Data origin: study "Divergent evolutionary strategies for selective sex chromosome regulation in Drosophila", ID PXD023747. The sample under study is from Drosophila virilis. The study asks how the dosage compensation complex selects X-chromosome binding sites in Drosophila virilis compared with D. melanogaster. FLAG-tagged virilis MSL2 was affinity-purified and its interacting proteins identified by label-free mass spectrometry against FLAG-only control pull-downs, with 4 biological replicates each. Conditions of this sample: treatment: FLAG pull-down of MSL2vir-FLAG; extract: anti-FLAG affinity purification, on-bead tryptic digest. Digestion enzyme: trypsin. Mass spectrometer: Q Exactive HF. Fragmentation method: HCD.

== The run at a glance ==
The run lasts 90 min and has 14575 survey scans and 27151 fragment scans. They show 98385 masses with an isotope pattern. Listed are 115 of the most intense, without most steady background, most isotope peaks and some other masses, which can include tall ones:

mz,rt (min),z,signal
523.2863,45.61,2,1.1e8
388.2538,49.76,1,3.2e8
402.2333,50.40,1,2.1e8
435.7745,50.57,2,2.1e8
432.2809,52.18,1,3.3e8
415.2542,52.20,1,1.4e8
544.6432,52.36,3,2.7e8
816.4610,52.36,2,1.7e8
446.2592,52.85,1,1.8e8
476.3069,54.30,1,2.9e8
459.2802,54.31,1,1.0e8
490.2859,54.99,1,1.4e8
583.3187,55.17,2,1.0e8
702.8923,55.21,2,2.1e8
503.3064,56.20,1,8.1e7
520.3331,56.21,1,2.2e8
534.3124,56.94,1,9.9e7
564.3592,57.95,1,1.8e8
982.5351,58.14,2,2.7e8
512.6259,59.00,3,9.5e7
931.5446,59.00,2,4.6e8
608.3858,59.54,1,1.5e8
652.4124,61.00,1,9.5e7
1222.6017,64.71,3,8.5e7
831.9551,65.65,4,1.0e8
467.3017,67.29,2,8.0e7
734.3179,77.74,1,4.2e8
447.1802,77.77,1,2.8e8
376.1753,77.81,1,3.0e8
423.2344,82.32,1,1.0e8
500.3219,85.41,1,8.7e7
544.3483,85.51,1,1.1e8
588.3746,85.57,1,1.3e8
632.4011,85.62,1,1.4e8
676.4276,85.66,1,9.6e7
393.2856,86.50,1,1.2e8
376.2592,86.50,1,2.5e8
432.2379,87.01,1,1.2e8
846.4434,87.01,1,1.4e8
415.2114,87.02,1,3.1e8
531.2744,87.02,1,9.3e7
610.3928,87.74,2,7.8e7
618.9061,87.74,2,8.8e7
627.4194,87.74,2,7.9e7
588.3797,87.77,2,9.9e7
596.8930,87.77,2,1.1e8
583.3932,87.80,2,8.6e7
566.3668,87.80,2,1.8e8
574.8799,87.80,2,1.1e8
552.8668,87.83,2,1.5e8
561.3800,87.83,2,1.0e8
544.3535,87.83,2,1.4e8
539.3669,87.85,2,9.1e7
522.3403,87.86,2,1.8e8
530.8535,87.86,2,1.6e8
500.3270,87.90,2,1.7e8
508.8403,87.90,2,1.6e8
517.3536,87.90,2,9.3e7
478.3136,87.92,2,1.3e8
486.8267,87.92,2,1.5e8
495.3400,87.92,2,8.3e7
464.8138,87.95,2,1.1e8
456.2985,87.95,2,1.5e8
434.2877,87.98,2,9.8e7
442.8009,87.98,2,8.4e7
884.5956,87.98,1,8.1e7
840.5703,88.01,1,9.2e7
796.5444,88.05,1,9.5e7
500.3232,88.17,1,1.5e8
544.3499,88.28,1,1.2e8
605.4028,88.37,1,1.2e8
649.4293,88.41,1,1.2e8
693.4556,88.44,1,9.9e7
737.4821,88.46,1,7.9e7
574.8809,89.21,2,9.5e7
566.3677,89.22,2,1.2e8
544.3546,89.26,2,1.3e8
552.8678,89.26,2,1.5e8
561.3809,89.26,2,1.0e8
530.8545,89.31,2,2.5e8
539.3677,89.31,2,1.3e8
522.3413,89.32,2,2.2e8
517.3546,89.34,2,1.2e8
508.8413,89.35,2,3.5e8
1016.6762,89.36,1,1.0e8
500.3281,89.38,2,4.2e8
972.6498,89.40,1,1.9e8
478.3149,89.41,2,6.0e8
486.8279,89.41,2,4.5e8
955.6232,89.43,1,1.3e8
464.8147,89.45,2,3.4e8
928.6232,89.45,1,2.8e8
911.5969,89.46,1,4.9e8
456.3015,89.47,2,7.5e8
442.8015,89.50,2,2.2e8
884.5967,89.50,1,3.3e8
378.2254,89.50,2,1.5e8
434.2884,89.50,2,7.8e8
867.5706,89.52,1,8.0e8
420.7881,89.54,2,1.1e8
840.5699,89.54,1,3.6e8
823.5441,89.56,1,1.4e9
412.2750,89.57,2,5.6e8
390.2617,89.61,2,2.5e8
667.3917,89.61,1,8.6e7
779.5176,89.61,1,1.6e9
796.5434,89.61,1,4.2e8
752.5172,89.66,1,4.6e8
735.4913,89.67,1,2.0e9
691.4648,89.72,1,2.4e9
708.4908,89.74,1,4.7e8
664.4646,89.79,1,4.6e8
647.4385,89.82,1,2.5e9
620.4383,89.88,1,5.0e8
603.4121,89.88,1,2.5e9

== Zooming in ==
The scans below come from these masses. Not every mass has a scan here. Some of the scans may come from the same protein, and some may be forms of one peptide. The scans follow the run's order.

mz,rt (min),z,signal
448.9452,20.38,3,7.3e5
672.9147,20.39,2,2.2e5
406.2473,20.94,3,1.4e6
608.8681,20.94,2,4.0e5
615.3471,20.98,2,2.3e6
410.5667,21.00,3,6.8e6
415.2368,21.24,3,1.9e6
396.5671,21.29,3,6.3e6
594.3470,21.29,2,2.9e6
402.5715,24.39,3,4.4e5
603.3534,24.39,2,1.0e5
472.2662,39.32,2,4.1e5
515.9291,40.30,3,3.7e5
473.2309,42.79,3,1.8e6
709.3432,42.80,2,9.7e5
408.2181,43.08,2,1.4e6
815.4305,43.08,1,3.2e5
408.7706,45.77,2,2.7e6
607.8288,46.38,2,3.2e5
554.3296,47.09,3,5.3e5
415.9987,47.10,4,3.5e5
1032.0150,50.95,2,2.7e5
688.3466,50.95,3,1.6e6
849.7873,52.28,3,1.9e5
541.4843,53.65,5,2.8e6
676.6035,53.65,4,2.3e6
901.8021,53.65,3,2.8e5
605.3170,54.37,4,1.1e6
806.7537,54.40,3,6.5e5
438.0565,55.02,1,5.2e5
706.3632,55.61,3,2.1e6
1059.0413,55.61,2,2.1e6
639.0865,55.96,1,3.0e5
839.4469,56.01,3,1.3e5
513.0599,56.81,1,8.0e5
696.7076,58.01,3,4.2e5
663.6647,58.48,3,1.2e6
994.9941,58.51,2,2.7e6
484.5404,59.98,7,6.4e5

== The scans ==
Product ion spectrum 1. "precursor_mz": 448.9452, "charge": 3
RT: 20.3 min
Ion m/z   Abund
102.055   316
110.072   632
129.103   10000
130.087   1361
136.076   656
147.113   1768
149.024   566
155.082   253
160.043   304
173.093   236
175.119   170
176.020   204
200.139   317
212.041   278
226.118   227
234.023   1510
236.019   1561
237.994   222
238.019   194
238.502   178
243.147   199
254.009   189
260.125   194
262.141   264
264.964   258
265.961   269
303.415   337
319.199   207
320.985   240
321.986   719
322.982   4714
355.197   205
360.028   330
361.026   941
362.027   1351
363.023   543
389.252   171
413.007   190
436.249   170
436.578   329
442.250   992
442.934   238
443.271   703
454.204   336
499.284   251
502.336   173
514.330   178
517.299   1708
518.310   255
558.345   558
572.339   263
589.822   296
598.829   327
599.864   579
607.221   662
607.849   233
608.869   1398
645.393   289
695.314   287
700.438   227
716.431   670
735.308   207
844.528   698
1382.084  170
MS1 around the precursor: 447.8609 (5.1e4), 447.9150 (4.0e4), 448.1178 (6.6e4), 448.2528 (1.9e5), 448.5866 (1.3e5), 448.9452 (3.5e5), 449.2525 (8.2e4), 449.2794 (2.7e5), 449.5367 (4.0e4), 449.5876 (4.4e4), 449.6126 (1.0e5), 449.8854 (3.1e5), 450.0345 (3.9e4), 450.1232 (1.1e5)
Peaks accounted for:
147.113  y1
319.199  y3
517.299  y5
645.393  y6
716.431  y7
844.528  y8
558.345  y11++
608.869  y12++
700.438  b7
599.864  b12++
129.103  y1-H2O
130.087  y1-NH3
200.139  y2-H2O
499.284  y5-H2O
443.271  parent-NH3+++
260.125  int(TGT)
First choice: KTGTIKAKPTTAK, 99%
Source protein: a variant or close relative of Histone H1.3 (His1.3, Q94972)

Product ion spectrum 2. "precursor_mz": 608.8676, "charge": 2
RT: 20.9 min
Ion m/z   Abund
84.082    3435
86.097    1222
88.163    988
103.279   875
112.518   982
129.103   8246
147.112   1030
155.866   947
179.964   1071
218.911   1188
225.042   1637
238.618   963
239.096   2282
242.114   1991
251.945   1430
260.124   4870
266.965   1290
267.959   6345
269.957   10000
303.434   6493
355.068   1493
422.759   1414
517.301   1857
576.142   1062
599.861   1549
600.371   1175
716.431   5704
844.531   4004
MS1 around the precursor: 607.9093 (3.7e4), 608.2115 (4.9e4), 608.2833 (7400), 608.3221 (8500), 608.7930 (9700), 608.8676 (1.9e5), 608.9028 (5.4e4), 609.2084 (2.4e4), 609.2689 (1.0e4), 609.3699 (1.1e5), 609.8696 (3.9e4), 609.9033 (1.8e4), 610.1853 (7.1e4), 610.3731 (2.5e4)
Compared with scan 1, the neutral mass is about 128.09 Da lighter. Shared peaks include that scan's y1, y5, y7 and y8.
Peaks accounted for:
147.112  y1
517.301  y5
716.431  y7
844.531  y8
422.759  y8++
260.124  b3
129.103  y1-H2O
242.114  b3-H2O
599.861  parent-H2O++
84.082  K-NH3 immonium
86.097  L/I immonium
First choice: TGTIKAKPTTAK, 90%
Source protein: a variant or close relative of Histone H1.3 (His1.3, Q94972)

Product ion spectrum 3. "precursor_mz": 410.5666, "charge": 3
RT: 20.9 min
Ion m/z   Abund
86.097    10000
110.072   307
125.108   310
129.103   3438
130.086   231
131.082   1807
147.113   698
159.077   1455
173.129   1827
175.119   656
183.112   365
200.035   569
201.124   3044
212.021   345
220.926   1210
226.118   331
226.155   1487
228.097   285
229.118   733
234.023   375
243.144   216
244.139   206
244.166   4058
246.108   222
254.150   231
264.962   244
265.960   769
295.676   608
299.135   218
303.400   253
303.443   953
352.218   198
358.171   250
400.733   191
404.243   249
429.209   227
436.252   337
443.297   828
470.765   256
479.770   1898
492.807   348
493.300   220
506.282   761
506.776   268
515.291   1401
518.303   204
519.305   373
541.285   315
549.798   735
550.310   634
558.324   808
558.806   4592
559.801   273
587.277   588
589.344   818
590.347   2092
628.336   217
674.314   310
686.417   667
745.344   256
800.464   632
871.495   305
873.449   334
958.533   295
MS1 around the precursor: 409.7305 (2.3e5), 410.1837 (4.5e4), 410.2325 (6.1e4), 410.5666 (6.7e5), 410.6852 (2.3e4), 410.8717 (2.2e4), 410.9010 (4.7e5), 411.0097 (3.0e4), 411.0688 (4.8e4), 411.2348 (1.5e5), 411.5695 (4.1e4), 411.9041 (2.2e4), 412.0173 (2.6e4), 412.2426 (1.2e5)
Peaks accounted for:
147.113  y1
244.166  y2
443.297  y4
558.324  y5
686.417  y6
800.464  y7
400.733  y7++
871.495  y8
436.252  y8++
958.533  y9
479.770  y9++
515.291  y10++
558.806  y11++
201.124  b2
129.103  y1-H2O
130.086  y1-NH3
226.155  y2-H2O
470.765  y9-H2O++
506.282  y10-H2O++
506.776  y10-NH3++
549.798  y11-H2O++
183.112  b2-H2O
254.150  b3-H2O
173.129  a2
131.082  int(SA-CO)
159.077  int(SA)
228.097  int(SAS-H2O)
243.144  int(NK)
246.108  int(SAS)
358.171  int(NKD)
429.209  int(ANKD)
86.097  L/I immonium
First choice: LSASANKDAKPK, 99%
Source protein: a variant or close relative of Histone H1.3 (His1.3, Q94972)

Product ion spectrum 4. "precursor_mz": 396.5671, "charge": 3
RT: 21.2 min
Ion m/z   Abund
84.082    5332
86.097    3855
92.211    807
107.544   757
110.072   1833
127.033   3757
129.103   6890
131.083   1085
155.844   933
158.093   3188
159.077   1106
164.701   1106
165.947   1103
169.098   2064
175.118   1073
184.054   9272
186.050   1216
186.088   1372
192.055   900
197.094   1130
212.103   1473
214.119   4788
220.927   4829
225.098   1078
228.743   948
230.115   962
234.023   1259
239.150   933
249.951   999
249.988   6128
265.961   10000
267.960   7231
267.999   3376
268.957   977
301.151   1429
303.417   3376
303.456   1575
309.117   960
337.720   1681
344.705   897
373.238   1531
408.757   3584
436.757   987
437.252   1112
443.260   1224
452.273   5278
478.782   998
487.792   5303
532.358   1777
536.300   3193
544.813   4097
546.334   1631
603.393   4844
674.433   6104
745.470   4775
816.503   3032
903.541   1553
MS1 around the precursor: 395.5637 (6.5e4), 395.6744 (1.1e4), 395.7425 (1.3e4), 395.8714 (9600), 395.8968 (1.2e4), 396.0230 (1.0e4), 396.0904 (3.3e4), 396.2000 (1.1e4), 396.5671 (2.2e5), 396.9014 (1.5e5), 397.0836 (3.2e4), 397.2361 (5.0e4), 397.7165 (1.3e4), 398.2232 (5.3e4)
Peaks accounted for:
532.358  y4
603.393  y5
674.433  y6
337.720  y6++
745.470  y7
373.238  y7++
816.503  y8
408.757  y8++
903.541  y9
452.273  y9++
487.792  y10++
544.813  y11++
214.119  b2
129.103  y1-H2O
478.782  y10-H2O++
536.300  y11-NH3++
197.094  b2-NH3
212.103  int(ASA-H2O)
230.115  int(ASA)
301.151  int(ASAA)
84.082  K-NH3 immonium
First choice: VNASAAAATKRK, 99%
Source protein: a variant or close relative of Histone H1.3 (His1.3, Q94972)

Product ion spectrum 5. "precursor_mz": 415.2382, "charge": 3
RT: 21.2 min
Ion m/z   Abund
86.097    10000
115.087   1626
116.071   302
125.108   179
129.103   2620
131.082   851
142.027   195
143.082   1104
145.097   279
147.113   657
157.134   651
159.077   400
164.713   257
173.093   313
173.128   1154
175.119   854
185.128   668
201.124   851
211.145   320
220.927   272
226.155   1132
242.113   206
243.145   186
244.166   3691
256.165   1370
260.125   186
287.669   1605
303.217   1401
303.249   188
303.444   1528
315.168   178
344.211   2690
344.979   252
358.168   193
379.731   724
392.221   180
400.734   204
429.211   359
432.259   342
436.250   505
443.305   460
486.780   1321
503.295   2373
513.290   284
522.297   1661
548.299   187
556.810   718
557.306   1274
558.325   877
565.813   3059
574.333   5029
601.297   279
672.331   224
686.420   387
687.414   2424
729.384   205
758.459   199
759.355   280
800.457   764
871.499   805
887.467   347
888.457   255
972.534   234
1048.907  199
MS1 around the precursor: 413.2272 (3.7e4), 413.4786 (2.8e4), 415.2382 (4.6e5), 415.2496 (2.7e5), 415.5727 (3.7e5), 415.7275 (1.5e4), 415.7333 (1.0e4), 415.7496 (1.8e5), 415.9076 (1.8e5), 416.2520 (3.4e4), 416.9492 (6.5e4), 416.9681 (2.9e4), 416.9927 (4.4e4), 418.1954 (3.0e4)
Peaks accounted for:
147.113  y1
244.166  y2
558.325  y5
686.420  y6
800.457  y7
400.734  y7++
871.499  y8
436.250  y8++
486.780  y9++
522.297  y10++
565.813  y11++
201.124  b2
129.103  y1-H2O
226.155  y2-H2O
392.221  y7-NH3++
513.290  y10-H2O++
556.810  y11-H2O++
557.306  y11-NH3++
173.128  a2
131.082  int(SA-CO)
145.097  int(AT-CO)
159.077  int(SA)
173.093  int(AT)
242.113  int(SAT-H2O)
243.145  int(NK)
260.125  int(SAT)
315.168  int(KDA)
429.211  int(ANKD)
86.097  L/I immonium
First choice: LSATANKDAKPK, 99%
Source protein: a variant or close relative of Histone H1.3 (His1.3, Q94972)

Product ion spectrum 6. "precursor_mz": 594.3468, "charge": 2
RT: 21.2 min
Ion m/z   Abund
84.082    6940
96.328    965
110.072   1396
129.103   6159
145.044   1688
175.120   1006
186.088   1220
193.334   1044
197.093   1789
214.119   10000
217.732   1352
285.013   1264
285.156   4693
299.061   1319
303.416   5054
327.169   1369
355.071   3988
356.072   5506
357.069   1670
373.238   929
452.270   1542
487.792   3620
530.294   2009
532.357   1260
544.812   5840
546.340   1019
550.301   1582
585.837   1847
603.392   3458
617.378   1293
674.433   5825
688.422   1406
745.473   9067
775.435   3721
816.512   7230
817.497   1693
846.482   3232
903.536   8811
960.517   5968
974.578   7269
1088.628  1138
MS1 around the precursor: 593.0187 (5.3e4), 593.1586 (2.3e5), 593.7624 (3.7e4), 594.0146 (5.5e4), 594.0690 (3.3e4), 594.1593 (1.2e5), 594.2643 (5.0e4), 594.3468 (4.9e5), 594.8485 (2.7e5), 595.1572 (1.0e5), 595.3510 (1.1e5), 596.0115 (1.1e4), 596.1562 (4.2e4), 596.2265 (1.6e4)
Same neutral mass as scan 4, in a different charge state and at about the same time. Shared peaks include scan 4's y6, y7, y7++, y8, y9, y9++, y10++ and y11++.
Peaks accounted for:
532.357  y4
603.392  y5
674.433  y6
745.473  y7
373.238  y7++
816.512  y8
903.536  y9
452.270  y9++
974.578  y10
487.792  y10++
1088.628  y11
544.812  y11++
214.119  b2
285.156  b3
129.103  y1-H2O
197.093  b2-NH3
585.837  parent-NH3++
186.088  int(NA)
84.082  K-NH3 immonium
First choice: VNASAAAATKRK, 99%
Source protein: a variant or close relative of Histone H1.3 (His1.3, Q94972)

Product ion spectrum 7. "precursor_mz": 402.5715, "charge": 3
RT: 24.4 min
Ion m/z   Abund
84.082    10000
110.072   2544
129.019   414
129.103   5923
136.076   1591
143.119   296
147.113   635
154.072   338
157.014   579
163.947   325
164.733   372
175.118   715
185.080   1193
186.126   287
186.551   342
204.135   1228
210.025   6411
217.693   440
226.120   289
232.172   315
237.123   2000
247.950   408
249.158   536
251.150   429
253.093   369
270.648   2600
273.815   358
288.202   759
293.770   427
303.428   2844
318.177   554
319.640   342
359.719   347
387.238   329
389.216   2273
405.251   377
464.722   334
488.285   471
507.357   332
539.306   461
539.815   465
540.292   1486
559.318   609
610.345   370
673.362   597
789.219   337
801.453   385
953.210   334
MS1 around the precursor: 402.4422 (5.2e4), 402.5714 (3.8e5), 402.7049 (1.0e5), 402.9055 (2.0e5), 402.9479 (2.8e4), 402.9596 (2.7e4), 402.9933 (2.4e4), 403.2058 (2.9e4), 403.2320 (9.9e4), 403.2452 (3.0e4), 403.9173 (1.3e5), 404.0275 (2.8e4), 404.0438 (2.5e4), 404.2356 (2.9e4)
Peaks accounted for:
147.113  y1
204.135  y2
318.177  y3
389.216  y4
488.285  y5
559.318  y6
673.362  y7
801.453  y8
539.306  y10++
405.251  b3
359.719  b6++
129.103  y1-H2O
387.238  b3-H2O
84.082  K-NH3 immonium
136.076  Y immonium
First choice: KYLKNAVANGK, 99%
Source protein: Histone H1.3 (His1.3, Q94972) (or a close relative)

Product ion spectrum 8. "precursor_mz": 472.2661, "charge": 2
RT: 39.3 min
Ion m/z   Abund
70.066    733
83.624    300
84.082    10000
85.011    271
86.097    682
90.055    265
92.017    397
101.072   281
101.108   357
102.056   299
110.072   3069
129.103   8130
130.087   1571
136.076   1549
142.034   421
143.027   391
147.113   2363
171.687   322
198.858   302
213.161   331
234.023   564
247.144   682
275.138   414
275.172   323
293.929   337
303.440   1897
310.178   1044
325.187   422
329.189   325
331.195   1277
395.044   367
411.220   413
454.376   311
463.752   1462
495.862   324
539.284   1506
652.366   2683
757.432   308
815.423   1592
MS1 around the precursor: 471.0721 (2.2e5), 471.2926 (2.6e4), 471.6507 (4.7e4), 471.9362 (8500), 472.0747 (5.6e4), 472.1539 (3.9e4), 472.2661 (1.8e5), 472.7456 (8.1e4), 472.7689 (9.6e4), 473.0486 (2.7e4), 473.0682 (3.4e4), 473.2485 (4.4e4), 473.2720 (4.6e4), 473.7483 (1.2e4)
Peaks accounted for:
147.113  y1
310.178  y2
411.220  y3
539.284  y5
652.366  y6
815.423  y7
129.103  y1-H2O
130.087  y1-NH3
275.138  b2-NH3
101.108  a1
463.752  parent-NH3++
84.082  K-NH3 immonium
86.097  L/I immonium
136.076  Y immonium
First choice: KYIGATYK, 99%
Source protein: Histone H1.3 (His1.3, Q94972) (or a close relative)

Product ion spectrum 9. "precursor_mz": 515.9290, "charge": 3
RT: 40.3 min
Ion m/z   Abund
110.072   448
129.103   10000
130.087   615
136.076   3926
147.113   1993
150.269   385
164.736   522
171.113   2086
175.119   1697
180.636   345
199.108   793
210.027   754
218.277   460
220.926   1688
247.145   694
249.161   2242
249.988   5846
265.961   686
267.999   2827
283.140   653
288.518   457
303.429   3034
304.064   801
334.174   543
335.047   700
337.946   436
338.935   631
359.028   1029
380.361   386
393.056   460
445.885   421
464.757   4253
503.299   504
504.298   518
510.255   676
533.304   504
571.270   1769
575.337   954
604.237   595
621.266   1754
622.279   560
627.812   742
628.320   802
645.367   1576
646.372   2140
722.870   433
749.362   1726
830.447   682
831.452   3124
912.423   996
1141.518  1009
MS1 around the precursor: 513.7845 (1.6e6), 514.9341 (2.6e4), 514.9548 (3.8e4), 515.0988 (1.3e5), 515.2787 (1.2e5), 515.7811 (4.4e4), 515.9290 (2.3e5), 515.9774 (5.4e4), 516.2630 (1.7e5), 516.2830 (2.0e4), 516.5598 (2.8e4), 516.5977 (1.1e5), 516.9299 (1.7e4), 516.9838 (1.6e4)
Peaks accounted for:
147.113  y1
621.266  y5
749.362  y6
912.423  y7
571.270  y10++
627.812  y11++
533.304  b5
129.103  y1-H2O
130.087  y1-NH3
604.237  y5-NH3
510.255  parent-NH3+++
334.174  int(YIG)
136.076  Y immonium
First choice: KYIGATYKC(cam)DAQK, 99%
Source protein: Histone H1.3 (His1.3, Q94972) (or a close relative)

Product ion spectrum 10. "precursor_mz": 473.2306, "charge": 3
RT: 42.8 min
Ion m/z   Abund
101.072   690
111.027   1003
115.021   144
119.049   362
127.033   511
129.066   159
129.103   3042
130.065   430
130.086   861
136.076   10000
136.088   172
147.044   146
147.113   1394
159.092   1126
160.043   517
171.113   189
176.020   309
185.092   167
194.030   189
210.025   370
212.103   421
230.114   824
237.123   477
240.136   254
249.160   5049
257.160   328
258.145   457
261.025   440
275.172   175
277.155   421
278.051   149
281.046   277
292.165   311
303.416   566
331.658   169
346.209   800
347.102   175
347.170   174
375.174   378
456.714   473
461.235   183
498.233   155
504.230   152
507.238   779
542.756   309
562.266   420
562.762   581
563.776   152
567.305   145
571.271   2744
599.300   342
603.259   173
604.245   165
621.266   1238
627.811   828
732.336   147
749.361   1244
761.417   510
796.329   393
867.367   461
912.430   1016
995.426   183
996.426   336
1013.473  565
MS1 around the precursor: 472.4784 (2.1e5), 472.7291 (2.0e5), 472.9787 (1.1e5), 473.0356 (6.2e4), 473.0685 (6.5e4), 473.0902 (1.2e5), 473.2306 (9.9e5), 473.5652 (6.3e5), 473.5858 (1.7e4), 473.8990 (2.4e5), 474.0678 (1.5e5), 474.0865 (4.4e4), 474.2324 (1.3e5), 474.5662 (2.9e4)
Relative to scan 9, this peptide measures about 128.10 Da lighter. The peaks in common include scan 9's y1, y5, y6, y7, y10++ and y11++.
Peaks accounted for:
147.113  y1
275.172  y2
346.209  y3
461.235  y4
621.266  y5
749.361  y6
912.430  y7
456.714  y7++
1013.473  y8
507.238  y8++
542.756  y9++
571.271  y10++
627.811  y11++
277.155  b2
129.103  y1-H2O
130.086  y1-NH3
257.160  y2-H2O
258.145  y2-NH3
603.259  y5-H2O
604.245  y5-NH3
732.336  y6-NH3
498.233  y8-H2O++
562.266  y10-H2O++
562.762  y10-NH3++
249.160  a2
129.066  int(GA)
171.113  int(IG)
212.103  int(GAT-H2O)
230.114  int(GAT)
292.165  int(YK)
347.102  int(C(cam)DA)
101.072  Q immonium
136.076  Y immonium
First choice: YIGATYKC(cam)DAQK, 99%
Source protein: Histone H1.3 (His1.3, Q94972) (or a close relative)

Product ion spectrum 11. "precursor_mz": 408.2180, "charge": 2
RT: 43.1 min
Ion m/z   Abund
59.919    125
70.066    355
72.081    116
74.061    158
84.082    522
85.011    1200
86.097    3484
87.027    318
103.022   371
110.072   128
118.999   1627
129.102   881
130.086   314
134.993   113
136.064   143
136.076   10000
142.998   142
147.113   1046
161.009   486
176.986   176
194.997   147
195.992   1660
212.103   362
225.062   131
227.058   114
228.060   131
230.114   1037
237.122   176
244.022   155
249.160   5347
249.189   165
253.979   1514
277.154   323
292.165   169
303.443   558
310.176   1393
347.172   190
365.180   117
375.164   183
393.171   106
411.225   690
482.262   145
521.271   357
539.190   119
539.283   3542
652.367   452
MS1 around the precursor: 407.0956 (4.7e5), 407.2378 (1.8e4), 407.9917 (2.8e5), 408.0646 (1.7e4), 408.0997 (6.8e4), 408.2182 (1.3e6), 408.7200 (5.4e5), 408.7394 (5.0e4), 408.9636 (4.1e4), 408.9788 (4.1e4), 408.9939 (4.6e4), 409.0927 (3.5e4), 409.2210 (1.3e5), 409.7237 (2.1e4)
Relative to scan 8, the neutral mass is about 128.10 Da lighter. The peaks in common include that scan's y1, y2, y3, y5 and y6.
Peaks accounted for:
147.113  y1
310.176  y2
411.225  y3
482.262  y4
539.283  y5
652.367  y6
277.154  b2
129.102  y1-H2O
130.086  y1-NH3
292.165  y2-H2O
521.271  y5-H2O
249.160  a2
212.103  int(GAT-H2O)
230.114  int(GAT)
74.061  T immonium
84.082  K-NH3 immonium
86.097  L/I immonium
136.076  Y immonium
First choice: YIGATYK, 99%
Source protein: Histone H1.3 (His1.3, Q94972) (or a close relative)

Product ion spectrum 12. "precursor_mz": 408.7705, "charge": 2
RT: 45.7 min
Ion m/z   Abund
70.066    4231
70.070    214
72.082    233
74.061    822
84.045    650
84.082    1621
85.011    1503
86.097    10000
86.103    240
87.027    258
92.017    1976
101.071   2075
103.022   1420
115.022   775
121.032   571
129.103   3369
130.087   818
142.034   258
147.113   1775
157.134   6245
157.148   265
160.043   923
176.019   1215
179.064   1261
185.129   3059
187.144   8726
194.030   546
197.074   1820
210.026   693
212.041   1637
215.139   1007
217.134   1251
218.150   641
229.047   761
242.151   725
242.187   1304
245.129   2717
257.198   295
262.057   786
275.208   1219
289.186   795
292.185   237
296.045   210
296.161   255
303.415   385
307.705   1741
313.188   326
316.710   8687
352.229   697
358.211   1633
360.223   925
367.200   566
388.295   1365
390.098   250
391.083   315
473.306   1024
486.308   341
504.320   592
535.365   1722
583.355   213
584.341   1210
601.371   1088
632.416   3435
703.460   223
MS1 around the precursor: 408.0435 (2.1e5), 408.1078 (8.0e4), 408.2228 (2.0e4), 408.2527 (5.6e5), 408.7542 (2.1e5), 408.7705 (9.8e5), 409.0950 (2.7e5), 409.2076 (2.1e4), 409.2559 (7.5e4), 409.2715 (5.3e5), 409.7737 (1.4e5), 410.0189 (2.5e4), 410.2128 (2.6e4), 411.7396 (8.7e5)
Peaks accounted for:
147.113  y1
275.208  y2
388.295  y3
535.365  y4
632.416  y5
316.710  y5++
703.460  y6
352.229  y6++
185.129  b2
129.103  y1-H2O
130.087  y1-NH3
257.198  y2-H2O
157.134  a2
217.134  int(PF-CO)
242.187  int(IK)
245.129  int(PF)
358.211  int(PFI)
486.308  int(PFIK)
70.066  P immonium
84.082  K-NH3 immonium
86.097  L/I immonium
First choice: LAPFIKK, 95%
Source protein: Histone H1.3 (His1.3, Q94972) (or a close relative)

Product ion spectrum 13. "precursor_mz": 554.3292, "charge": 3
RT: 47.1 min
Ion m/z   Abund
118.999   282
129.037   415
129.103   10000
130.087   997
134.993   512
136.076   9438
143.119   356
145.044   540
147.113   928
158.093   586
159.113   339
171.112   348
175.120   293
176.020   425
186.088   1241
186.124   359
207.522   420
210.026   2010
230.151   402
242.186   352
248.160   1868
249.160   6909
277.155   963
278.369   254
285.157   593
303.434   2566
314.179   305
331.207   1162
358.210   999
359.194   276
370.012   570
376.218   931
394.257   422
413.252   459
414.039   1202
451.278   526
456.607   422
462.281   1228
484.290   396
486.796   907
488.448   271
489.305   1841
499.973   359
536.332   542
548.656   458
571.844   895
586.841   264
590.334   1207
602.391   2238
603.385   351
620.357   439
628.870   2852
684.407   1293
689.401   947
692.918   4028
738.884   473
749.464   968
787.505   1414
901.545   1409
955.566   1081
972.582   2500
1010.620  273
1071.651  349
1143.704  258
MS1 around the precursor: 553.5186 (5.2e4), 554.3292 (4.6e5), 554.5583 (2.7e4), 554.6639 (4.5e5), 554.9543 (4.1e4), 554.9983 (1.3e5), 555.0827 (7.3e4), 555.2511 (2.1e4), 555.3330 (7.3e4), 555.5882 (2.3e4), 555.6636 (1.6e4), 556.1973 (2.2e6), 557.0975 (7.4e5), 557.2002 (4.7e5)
Peaks accounted for:
147.113  y1
248.160  y2
376.218  y3
489.305  y4
602.391  y5
787.505  y7
394.257  y7++
901.545  y8
451.278  y8++
972.582  y9
486.796  y9++
1071.651  y10
536.332  y10++
571.844  y11++
628.870  y12++
692.918  y13++
462.281  y13+++
749.464  y14++
499.973  y14+++
277.155  b2
590.334  b5
689.401  b6
586.841  b11++
129.103  y1-H2O
130.087  y1-NH3
230.151  y2-H2O
358.210  y3-H2O
359.194  y3-NH3
955.566  y9-NH3
620.357  y12-NH3++
684.407  y13-NH3++
249.160  a2
548.656  parent-NH3+++
143.119  int(AV-CO)
158.093  int(NA-CO)
171.112  int(AV)
186.088  int(NA)
186.124  int(GK)
242.186  int(LK)
285.157  int(NAV)
413.252  int(KNAV)
136.076  Y immonium
First choice: YLKNAVANGKLIQTK, 99%
Source protein: Histone H1.3 (His1.3, Q94972) (or a close relative)

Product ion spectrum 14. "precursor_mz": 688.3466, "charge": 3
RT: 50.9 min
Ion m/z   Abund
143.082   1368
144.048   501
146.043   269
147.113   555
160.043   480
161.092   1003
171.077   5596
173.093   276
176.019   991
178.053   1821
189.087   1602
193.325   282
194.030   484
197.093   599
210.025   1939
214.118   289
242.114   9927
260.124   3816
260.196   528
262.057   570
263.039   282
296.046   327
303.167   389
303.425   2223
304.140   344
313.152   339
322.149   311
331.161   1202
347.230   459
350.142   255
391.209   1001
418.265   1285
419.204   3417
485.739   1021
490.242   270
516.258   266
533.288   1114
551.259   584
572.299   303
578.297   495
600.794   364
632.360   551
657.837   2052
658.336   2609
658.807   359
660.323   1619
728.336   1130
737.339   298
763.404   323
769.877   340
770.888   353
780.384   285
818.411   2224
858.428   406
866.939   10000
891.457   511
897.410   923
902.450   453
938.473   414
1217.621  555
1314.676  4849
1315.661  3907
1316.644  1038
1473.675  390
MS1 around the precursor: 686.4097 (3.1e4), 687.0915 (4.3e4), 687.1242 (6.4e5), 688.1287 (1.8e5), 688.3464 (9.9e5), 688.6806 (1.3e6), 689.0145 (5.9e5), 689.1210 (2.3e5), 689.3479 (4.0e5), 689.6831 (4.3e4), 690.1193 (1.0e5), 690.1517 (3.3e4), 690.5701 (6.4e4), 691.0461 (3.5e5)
Peaks accounted for:
147.113  y1
260.196  y2
347.230  y3
418.265  y4
533.288  y5
632.360  y6
763.404  y7
891.457  y8
1217.621  y11
1314.676  y12
657.837  y12++
769.877  y14++
818.411  y15++
866.939  y16++
902.450  y17++
189.087  b2
260.124  b3
331.161  b4
600.794  y11-NH3++
858.428  y16-NH3++
171.077  b2-H2O
242.114  b3-H2O
313.152  b4-H2O
161.092  a2
303.167  a4
143.082  int(AA)
173.093  int(TA)
304.140  int(PSH-H2O)
322.149  int(PSH)
419.204  int(PPSH)
516.258  int(PPSHP)
658.336  y12++ isotope
First choice: STAAPPSHPPTQQMVDASIK, 99%
Source protein: Histone H1.3 (His1.3, Q94972) (or a close relative)

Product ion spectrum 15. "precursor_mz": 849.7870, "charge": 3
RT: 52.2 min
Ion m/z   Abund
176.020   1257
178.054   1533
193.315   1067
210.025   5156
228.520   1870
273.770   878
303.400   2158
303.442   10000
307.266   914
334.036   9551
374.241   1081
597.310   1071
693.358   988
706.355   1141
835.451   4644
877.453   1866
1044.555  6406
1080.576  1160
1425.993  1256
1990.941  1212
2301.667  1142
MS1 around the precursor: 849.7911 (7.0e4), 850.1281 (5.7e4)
Peaks accounted for:
374.241  y3
835.451  y15++
1044.555  y19++
877.453  b9
706.355  b14-NH3++
First choice: KSTAAPPSHPPTQQMVDASIKNLK as its M+1 isotope, 60%
Source protein: Histone H1.3 (His1.3, Q94972) (or a close relative), if the peptide is right

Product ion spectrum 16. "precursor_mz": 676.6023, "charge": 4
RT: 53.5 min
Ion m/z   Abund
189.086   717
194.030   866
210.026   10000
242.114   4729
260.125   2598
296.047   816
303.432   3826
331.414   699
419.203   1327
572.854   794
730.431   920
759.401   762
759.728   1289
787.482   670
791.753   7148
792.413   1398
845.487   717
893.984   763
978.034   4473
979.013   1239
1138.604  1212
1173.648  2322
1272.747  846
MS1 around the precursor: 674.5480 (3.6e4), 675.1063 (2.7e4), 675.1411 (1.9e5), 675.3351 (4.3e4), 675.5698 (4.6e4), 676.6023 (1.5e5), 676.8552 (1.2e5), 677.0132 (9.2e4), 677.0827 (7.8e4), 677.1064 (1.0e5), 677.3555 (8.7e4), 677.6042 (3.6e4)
Relative to scan 14, this peptide measures about 640.36 Da heavier. Recurring here: scan 14's b2 and b3. Shifted by that mass, divided by the ion's charge: that scan's y1 to 787.482 (y6 here), y5 to 1173.648 (y10 here), y6 to 1272.747 (y11 here), y12++ to 978.034 (y17++ here), y15++ to 1138.604 (y20++ here).
Peaks accounted for:
787.482  y6
1173.648  y10
1272.747  y11
978.034  y17++
1138.604  y20++
759.401  y20+++
791.753  y21+++
189.086  b2
260.125  b3
242.114  b3-H2O
419.203  int(PPSH)
759.728  y20+++ isotope
First choice: STAAPPSHPPTQQMVDASIKNLKER, 90%
Source protein: Histone H1.3 (His1.3, Q94972) (or a close relative)

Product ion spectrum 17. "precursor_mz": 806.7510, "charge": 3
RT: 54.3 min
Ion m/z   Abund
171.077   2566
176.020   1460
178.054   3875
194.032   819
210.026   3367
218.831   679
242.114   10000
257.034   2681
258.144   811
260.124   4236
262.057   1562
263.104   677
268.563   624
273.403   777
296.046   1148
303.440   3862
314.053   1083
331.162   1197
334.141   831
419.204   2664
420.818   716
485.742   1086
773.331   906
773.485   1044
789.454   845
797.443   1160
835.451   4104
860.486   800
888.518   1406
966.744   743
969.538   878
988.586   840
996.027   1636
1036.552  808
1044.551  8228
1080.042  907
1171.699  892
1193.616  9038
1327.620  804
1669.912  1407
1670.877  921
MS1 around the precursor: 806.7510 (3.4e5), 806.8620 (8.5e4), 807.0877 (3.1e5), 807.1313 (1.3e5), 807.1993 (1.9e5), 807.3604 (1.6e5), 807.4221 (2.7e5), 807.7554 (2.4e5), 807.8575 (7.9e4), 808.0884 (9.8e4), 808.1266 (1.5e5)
Against scan 16, the neutral mass is about 285.15 Da lighter. The peaks in common include scan 16's b3. Moved by the same mass, divided by the ion's charge: scan 16's y10 to 888.518 (y8 here), y17++ to 835.451 (y15++ here), y20++ to 996.027 (y18++ here).
Peaks accounted for:
773.485  y7
888.518  y8
1669.912  y15
835.451  y15++
996.027  y18++
1044.551  y19++
260.124  b3
331.162  b4
1080.042  b21++
171.077  b2-H2O
242.114  b3-H2O
419.204  int(PPSH)
First choice: STAAPPSHPPTQQMVDASIKNLK, 90%
Source protein: Histone H1.3 (His1.3, Q94972) (or a close relative)

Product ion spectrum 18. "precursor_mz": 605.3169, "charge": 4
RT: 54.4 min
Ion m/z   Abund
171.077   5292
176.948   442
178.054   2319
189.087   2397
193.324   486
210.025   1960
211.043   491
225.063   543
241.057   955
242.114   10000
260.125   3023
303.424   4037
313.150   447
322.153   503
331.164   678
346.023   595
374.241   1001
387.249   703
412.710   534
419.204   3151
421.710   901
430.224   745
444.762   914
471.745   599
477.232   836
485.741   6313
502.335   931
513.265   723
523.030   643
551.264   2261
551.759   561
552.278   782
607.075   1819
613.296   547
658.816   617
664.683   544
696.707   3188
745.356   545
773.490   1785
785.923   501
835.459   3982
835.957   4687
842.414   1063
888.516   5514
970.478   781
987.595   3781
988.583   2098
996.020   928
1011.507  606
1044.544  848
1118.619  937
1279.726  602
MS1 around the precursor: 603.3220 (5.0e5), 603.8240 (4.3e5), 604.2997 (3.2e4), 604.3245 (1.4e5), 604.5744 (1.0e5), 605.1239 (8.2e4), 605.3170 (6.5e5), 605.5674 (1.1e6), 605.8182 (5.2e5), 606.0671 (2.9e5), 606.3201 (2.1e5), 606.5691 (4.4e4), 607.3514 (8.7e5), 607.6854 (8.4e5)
Same neutral mass as scan 17, at another charge and at about the same time. The peaks in common include scan 17's b3, b4, y7, y8, y15++, y18++ and y19++.
Peaks accounted for:
374.241  y3
502.335  y4
773.490  y7
387.249  y7++
888.516  y8
444.762  y8++
987.595  y9
1118.619  y10
835.459  y15++
996.020  y18++
1044.544  y19++
696.707  y19+++
189.087  b2
260.125  b3
331.164  b4
171.077  b2-H2O
242.114  b3-H2O
313.150  b4-H2O
322.153  int(PSH)
419.204  int(PPSH)
552.278  int(PPTQQ)
835.957  y15++ isotope
First choice: STAAPPSHPPTQQMVDASIKNLK, 99%
Source protein: Histone H1.3 (His1.3, Q94972) (or a close relative)

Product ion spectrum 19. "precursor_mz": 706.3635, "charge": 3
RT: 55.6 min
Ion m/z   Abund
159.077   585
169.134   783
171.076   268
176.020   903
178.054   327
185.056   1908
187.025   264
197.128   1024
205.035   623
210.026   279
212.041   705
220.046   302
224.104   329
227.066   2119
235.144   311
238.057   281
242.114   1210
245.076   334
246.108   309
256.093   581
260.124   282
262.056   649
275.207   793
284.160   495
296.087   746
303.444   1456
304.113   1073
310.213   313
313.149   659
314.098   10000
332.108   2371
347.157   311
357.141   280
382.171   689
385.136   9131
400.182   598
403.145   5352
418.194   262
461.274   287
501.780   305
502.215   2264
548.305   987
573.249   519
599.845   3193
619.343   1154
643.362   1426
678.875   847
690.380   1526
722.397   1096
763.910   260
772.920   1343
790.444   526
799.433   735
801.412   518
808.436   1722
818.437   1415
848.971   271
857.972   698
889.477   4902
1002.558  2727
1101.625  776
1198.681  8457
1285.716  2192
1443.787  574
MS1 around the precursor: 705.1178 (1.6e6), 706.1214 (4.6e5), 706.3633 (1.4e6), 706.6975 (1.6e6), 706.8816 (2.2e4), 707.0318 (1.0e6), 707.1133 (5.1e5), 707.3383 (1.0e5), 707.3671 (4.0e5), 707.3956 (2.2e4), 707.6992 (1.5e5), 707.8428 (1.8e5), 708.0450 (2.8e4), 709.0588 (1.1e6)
Peaks accounted for:
275.207  y2
461.274  y4
548.305  y5
619.343  y6
690.380  y7
818.437  y8
889.477  y9
1002.558  y10
501.780  y10++
1101.625  y11
1198.681  y12
599.845  y12++
1285.716  y13
643.362  y13++
678.875  y14++
1443.787  y15
722.397  y15++
772.920  y16++
808.436  y17++
857.972  y18++
245.076  b2
332.108  b3
403.145  b4
502.215  b5
573.249  b6
801.412  y8-NH3
763.910  y16-H2O++
799.433  y17-H2O++
848.971  y18-H2O++
227.066  b2-H2O
314.098  b3-H2O
385.136  b4-H2O
304.113  a3
159.077  int(SA)
169.134  int(PV-CO)
197.128  int(PV)
242.114  int(ATS-H2O)
246.108  int(SAS)
260.124  int(ATS)
284.160  int(SPV)
310.213  int(PVI)
347.157  int(TSAS)
First choice: (ac)-SDSAVATSASPVIAQAASGEKK, 99%
Source protein: a variant or close relative of Histone H1.3 (His1.3, Q94972)

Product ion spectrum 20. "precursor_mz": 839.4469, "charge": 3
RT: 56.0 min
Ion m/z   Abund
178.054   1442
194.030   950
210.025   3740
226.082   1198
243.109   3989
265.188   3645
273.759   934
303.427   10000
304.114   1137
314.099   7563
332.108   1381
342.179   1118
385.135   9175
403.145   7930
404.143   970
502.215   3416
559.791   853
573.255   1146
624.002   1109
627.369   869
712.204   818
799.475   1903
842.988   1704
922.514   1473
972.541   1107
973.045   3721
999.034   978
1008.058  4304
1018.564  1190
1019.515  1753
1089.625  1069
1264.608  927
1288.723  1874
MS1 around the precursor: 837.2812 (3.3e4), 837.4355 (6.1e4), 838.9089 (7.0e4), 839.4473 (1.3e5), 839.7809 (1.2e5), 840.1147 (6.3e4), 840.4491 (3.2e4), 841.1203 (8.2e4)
Against scan 19, the neutral mass is about 399.25 Da heavier. Shared peaks include scan 19's b3, b4, b5 and b6. Shifted by that mass, divided by the ion's charge: that scan's y7 to 1089.625 (y11 here), y9 to 1288.723 (y13 here), y13++ to 842.988 (y17++ here), y16++ to 972.541 (y20++ here), y17++ to 1008.058 (y21++ here).
Peaks accounted for:
1089.625  y11
1288.723  y13
842.988  y17++
972.541  y20++
1008.058  y21++
332.108  b3
403.145  b4
502.215  b5
573.255  b6
314.099  b3-H2O
385.135  b4-H2O
304.114  a3
342.179  int(AQAA)
First choice: (ac)-SDSAVATSASPVIAQAASGEKKVATK, 90%
Source protein: a variant or close relative of Histone H1.3 (His1.3, Q94972)

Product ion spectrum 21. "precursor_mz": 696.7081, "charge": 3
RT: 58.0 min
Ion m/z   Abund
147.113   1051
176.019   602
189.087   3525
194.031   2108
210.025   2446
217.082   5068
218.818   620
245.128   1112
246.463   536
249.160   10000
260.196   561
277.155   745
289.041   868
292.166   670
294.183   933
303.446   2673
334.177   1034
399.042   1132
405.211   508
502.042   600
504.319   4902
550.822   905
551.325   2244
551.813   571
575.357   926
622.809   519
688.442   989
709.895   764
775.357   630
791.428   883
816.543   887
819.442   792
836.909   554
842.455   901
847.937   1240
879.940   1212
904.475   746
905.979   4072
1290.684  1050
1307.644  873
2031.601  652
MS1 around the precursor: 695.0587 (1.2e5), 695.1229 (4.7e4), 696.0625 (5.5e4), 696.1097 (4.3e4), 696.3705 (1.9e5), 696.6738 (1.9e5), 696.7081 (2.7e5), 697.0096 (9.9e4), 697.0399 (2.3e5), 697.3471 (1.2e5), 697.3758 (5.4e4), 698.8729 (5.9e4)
Peaks accounted for:
147.113  y1
260.196  y2
504.319  y4
575.357  y5
688.442  y6
816.543  y7
1290.684  y11
709.895  y12++
791.428  y13++
905.979  y16++
277.155  b2
334.177  b3
405.211  b4
249.160  a2
245.128  int(PF)
292.166  int(YK)
First choice: YIGATYKC(cam)DAQKLAPFIK as its M+1 isotope, 99%
Source protein: Histone H1.3 (His1.3, Q94972) (or a close relative)

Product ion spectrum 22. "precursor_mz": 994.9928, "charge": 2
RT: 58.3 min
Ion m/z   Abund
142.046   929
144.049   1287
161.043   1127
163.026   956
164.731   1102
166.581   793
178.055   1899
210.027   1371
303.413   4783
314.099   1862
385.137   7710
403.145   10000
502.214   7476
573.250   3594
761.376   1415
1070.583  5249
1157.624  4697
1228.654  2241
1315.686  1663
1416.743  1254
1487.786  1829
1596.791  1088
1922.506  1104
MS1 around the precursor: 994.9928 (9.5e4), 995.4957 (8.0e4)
Against scan 19, this peptide measures about 128.10 Da lighter. Recurring here: that scan's b4, b5 and b6. Moved by the same mass: scan 19's y9 to 761.376 (y8 here), y12 to 1070.583 (y11 here), y13 to 1157.624 (y12 here), y15 to 1315.686 (y14 here).
Peaks accounted for:
761.376  y8
1070.583  y11
1157.624  y12
1228.654  y13
1315.686  y14
1416.743  y15
1487.786  y16
403.145  b4
502.214  b5
573.250  b6
314.099  b3-H2O
385.137  b4-H2O
First choice: (ac)-SDSAVATSASPVIAQAASGEK, 90%
Source protein: a variant or close relative of Histone H1.3 (His1.3, Q94972)

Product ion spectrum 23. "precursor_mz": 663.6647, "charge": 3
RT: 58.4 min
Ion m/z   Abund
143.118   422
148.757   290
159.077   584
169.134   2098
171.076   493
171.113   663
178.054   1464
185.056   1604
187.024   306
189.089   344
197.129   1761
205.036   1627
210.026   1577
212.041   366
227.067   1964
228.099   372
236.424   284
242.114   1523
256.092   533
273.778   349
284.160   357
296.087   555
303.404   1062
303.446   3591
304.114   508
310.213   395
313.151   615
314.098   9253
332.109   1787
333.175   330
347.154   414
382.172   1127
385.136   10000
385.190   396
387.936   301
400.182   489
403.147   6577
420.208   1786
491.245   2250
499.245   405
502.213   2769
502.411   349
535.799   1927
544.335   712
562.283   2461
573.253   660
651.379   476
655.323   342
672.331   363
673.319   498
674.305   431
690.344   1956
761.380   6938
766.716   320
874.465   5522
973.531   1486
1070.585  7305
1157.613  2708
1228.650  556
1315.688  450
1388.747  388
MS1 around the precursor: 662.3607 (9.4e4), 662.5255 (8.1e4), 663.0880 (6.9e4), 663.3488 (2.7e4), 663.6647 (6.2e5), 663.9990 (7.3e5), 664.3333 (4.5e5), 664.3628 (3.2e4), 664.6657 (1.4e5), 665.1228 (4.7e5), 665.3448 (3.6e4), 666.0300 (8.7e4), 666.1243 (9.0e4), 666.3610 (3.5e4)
Same neutral mass as scan 22, at another charge and at about the same time. Recurring here: that scan's b4, b5, b6, y8, y11, y12, y13 and y14.
Peaks accounted for:
333.175  y3
420.208  y4
491.245  y5
562.283  y6
690.344  y7
761.380  y8
874.465  y9
973.531  y10
1070.585  y11
535.799  y11++
1157.613  y12
1228.650  y13
1315.688  y14
332.109  b3
403.147  b4
502.213  b5
573.253  b6
674.305  b7
672.331  y7-H2O
673.319  y7-NH3
227.067  b2-H2O
314.098  b3-H2O
385.136  b4-H2O
304.114  a3
143.118  int(AV-CO)
159.077  int(SA)
169.134  int(PV-CO)
171.076  int(TS-H2O)
171.113  int(AV)
189.089  int(TS)
197.129  int(PV)
284.160  int(SPV)
310.213  int(PVI)
347.154  int(TSAS)
First choice: (ac)-SDSAVATSASPVIAQAASGEK, 99%
Source protein: a variant or close relative of Histone H1.3 (His1.3, Q94972)

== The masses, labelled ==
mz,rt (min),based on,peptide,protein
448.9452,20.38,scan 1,KTGTIKAKPTTAK,a variant or close relative of His1.3
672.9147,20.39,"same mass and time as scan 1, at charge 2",KTGTIKAKPTTAK,a variant or close relative of His1.3
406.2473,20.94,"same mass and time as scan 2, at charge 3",TGTIKAKPTTAK,a variant or close relative of His1.3
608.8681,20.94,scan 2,TGTIKAKPTTAK,a variant or close relative of His1.3
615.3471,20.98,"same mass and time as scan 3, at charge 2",LSASANKDAKPK,a variant or close relative of His1.3
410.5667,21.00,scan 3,LSASANKDAKPK,a variant or close relative of His1.3
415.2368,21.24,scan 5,LSATANKDAKPK,a variant or close relative of His1.3
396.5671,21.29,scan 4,VNASAAAATKRK,a variant or close relative of His1.3
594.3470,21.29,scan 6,VNASAAAATKRK,a variant or close relative of His1.3
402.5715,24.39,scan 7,KYLKNAVANGK,His1.3 (or a close relative)
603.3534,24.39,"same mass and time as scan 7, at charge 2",KYLKNAVANGK,His1.3 (or a close relative)
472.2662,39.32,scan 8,KYIGATYK,His1.3 (or a close relative)
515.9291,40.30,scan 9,KYIGATYKC(cam)DAQK,His1.3 (or a close relative)
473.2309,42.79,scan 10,YIGATYKC(cam)DAQK,His1.3 (or a close relative)
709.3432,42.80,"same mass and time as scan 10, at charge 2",YIGATYKC(cam)DAQK,His1.3 (or a close relative)
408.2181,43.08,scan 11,YIGATYK,His1.3 (or a close relative)
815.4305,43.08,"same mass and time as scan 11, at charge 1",YIGATYK,His1.3 (or a close relative)
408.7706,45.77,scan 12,LAPFIKK,His1.3 (or a close relative)
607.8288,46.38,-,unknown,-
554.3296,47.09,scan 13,YLKNAVANGKLIQTK,His1.3 (or a close relative)
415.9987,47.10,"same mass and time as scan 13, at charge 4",YLKNAVANGKLIQTK,His1.3 (or a close relative)
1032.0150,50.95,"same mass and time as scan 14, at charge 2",STAAPPSHPPTQQMVDASIK,His1.3 (or a close relative)
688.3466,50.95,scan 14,STAAPPSHPPTQQMVDASIK,His1.3 (or a close relative)
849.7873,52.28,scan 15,KSTAAPPSHPPTQQMVDASIKNLK as its M+1 isotope (uncertain),"His1.3 (or a close relative), if the peptide is right"
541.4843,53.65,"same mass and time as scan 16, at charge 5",STAAPPSHPPTQQMVDASIKNLKER,His1.3 (or a close relative)
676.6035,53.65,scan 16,STAAPPSHPPTQQMVDASIKNLKER,His1.3 (or a close relative)
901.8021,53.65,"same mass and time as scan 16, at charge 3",STAAPPSHPPTQQMVDASIKNLKER,His1.3 (or a close relative)
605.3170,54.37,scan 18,STAAPPSHPPTQQMVDASIKNLK,His1.3 (or a close relative)
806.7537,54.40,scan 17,STAAPPSHPPTQQMVDASIKNLK,His1.3 (or a close relative)
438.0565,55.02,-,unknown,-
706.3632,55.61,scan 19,(ac)-SDSAVATSASPVIAQAASGEKK,a variant or close relative of His1.3
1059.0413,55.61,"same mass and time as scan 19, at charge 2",(ac)-SDSAVATSASPVIAQAASGEKK,a variant or close relative of His1.3
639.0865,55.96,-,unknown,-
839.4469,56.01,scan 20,(ac)-SDSAVATSASPVIAQAASGEKKVATK,a variant or close relative of His1.3
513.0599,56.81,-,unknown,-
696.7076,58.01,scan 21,YIGATYKC(cam)DAQKLAPFIK as its M+1 isotope,His1.3 (or a close relative)
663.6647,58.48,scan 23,(ac)-SDSAVATSASPVIAQAASGEK,a variant or close relative of His1.3
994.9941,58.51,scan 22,(ac)-SDSAVATSASPVIAQAASGEK,a variant or close relative of His1.3
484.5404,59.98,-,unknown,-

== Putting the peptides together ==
- Scans 1, 2, 3, 4, 5, 6, 7, 8, 9, 10, 11, 12, 13, 14, 16, 17, 18, 19, 20, 21, 22 and 23: 19 peptides of Histone H1.3 (His1.3, Q94972) or of its close relatives. Scan 15 may belong here too.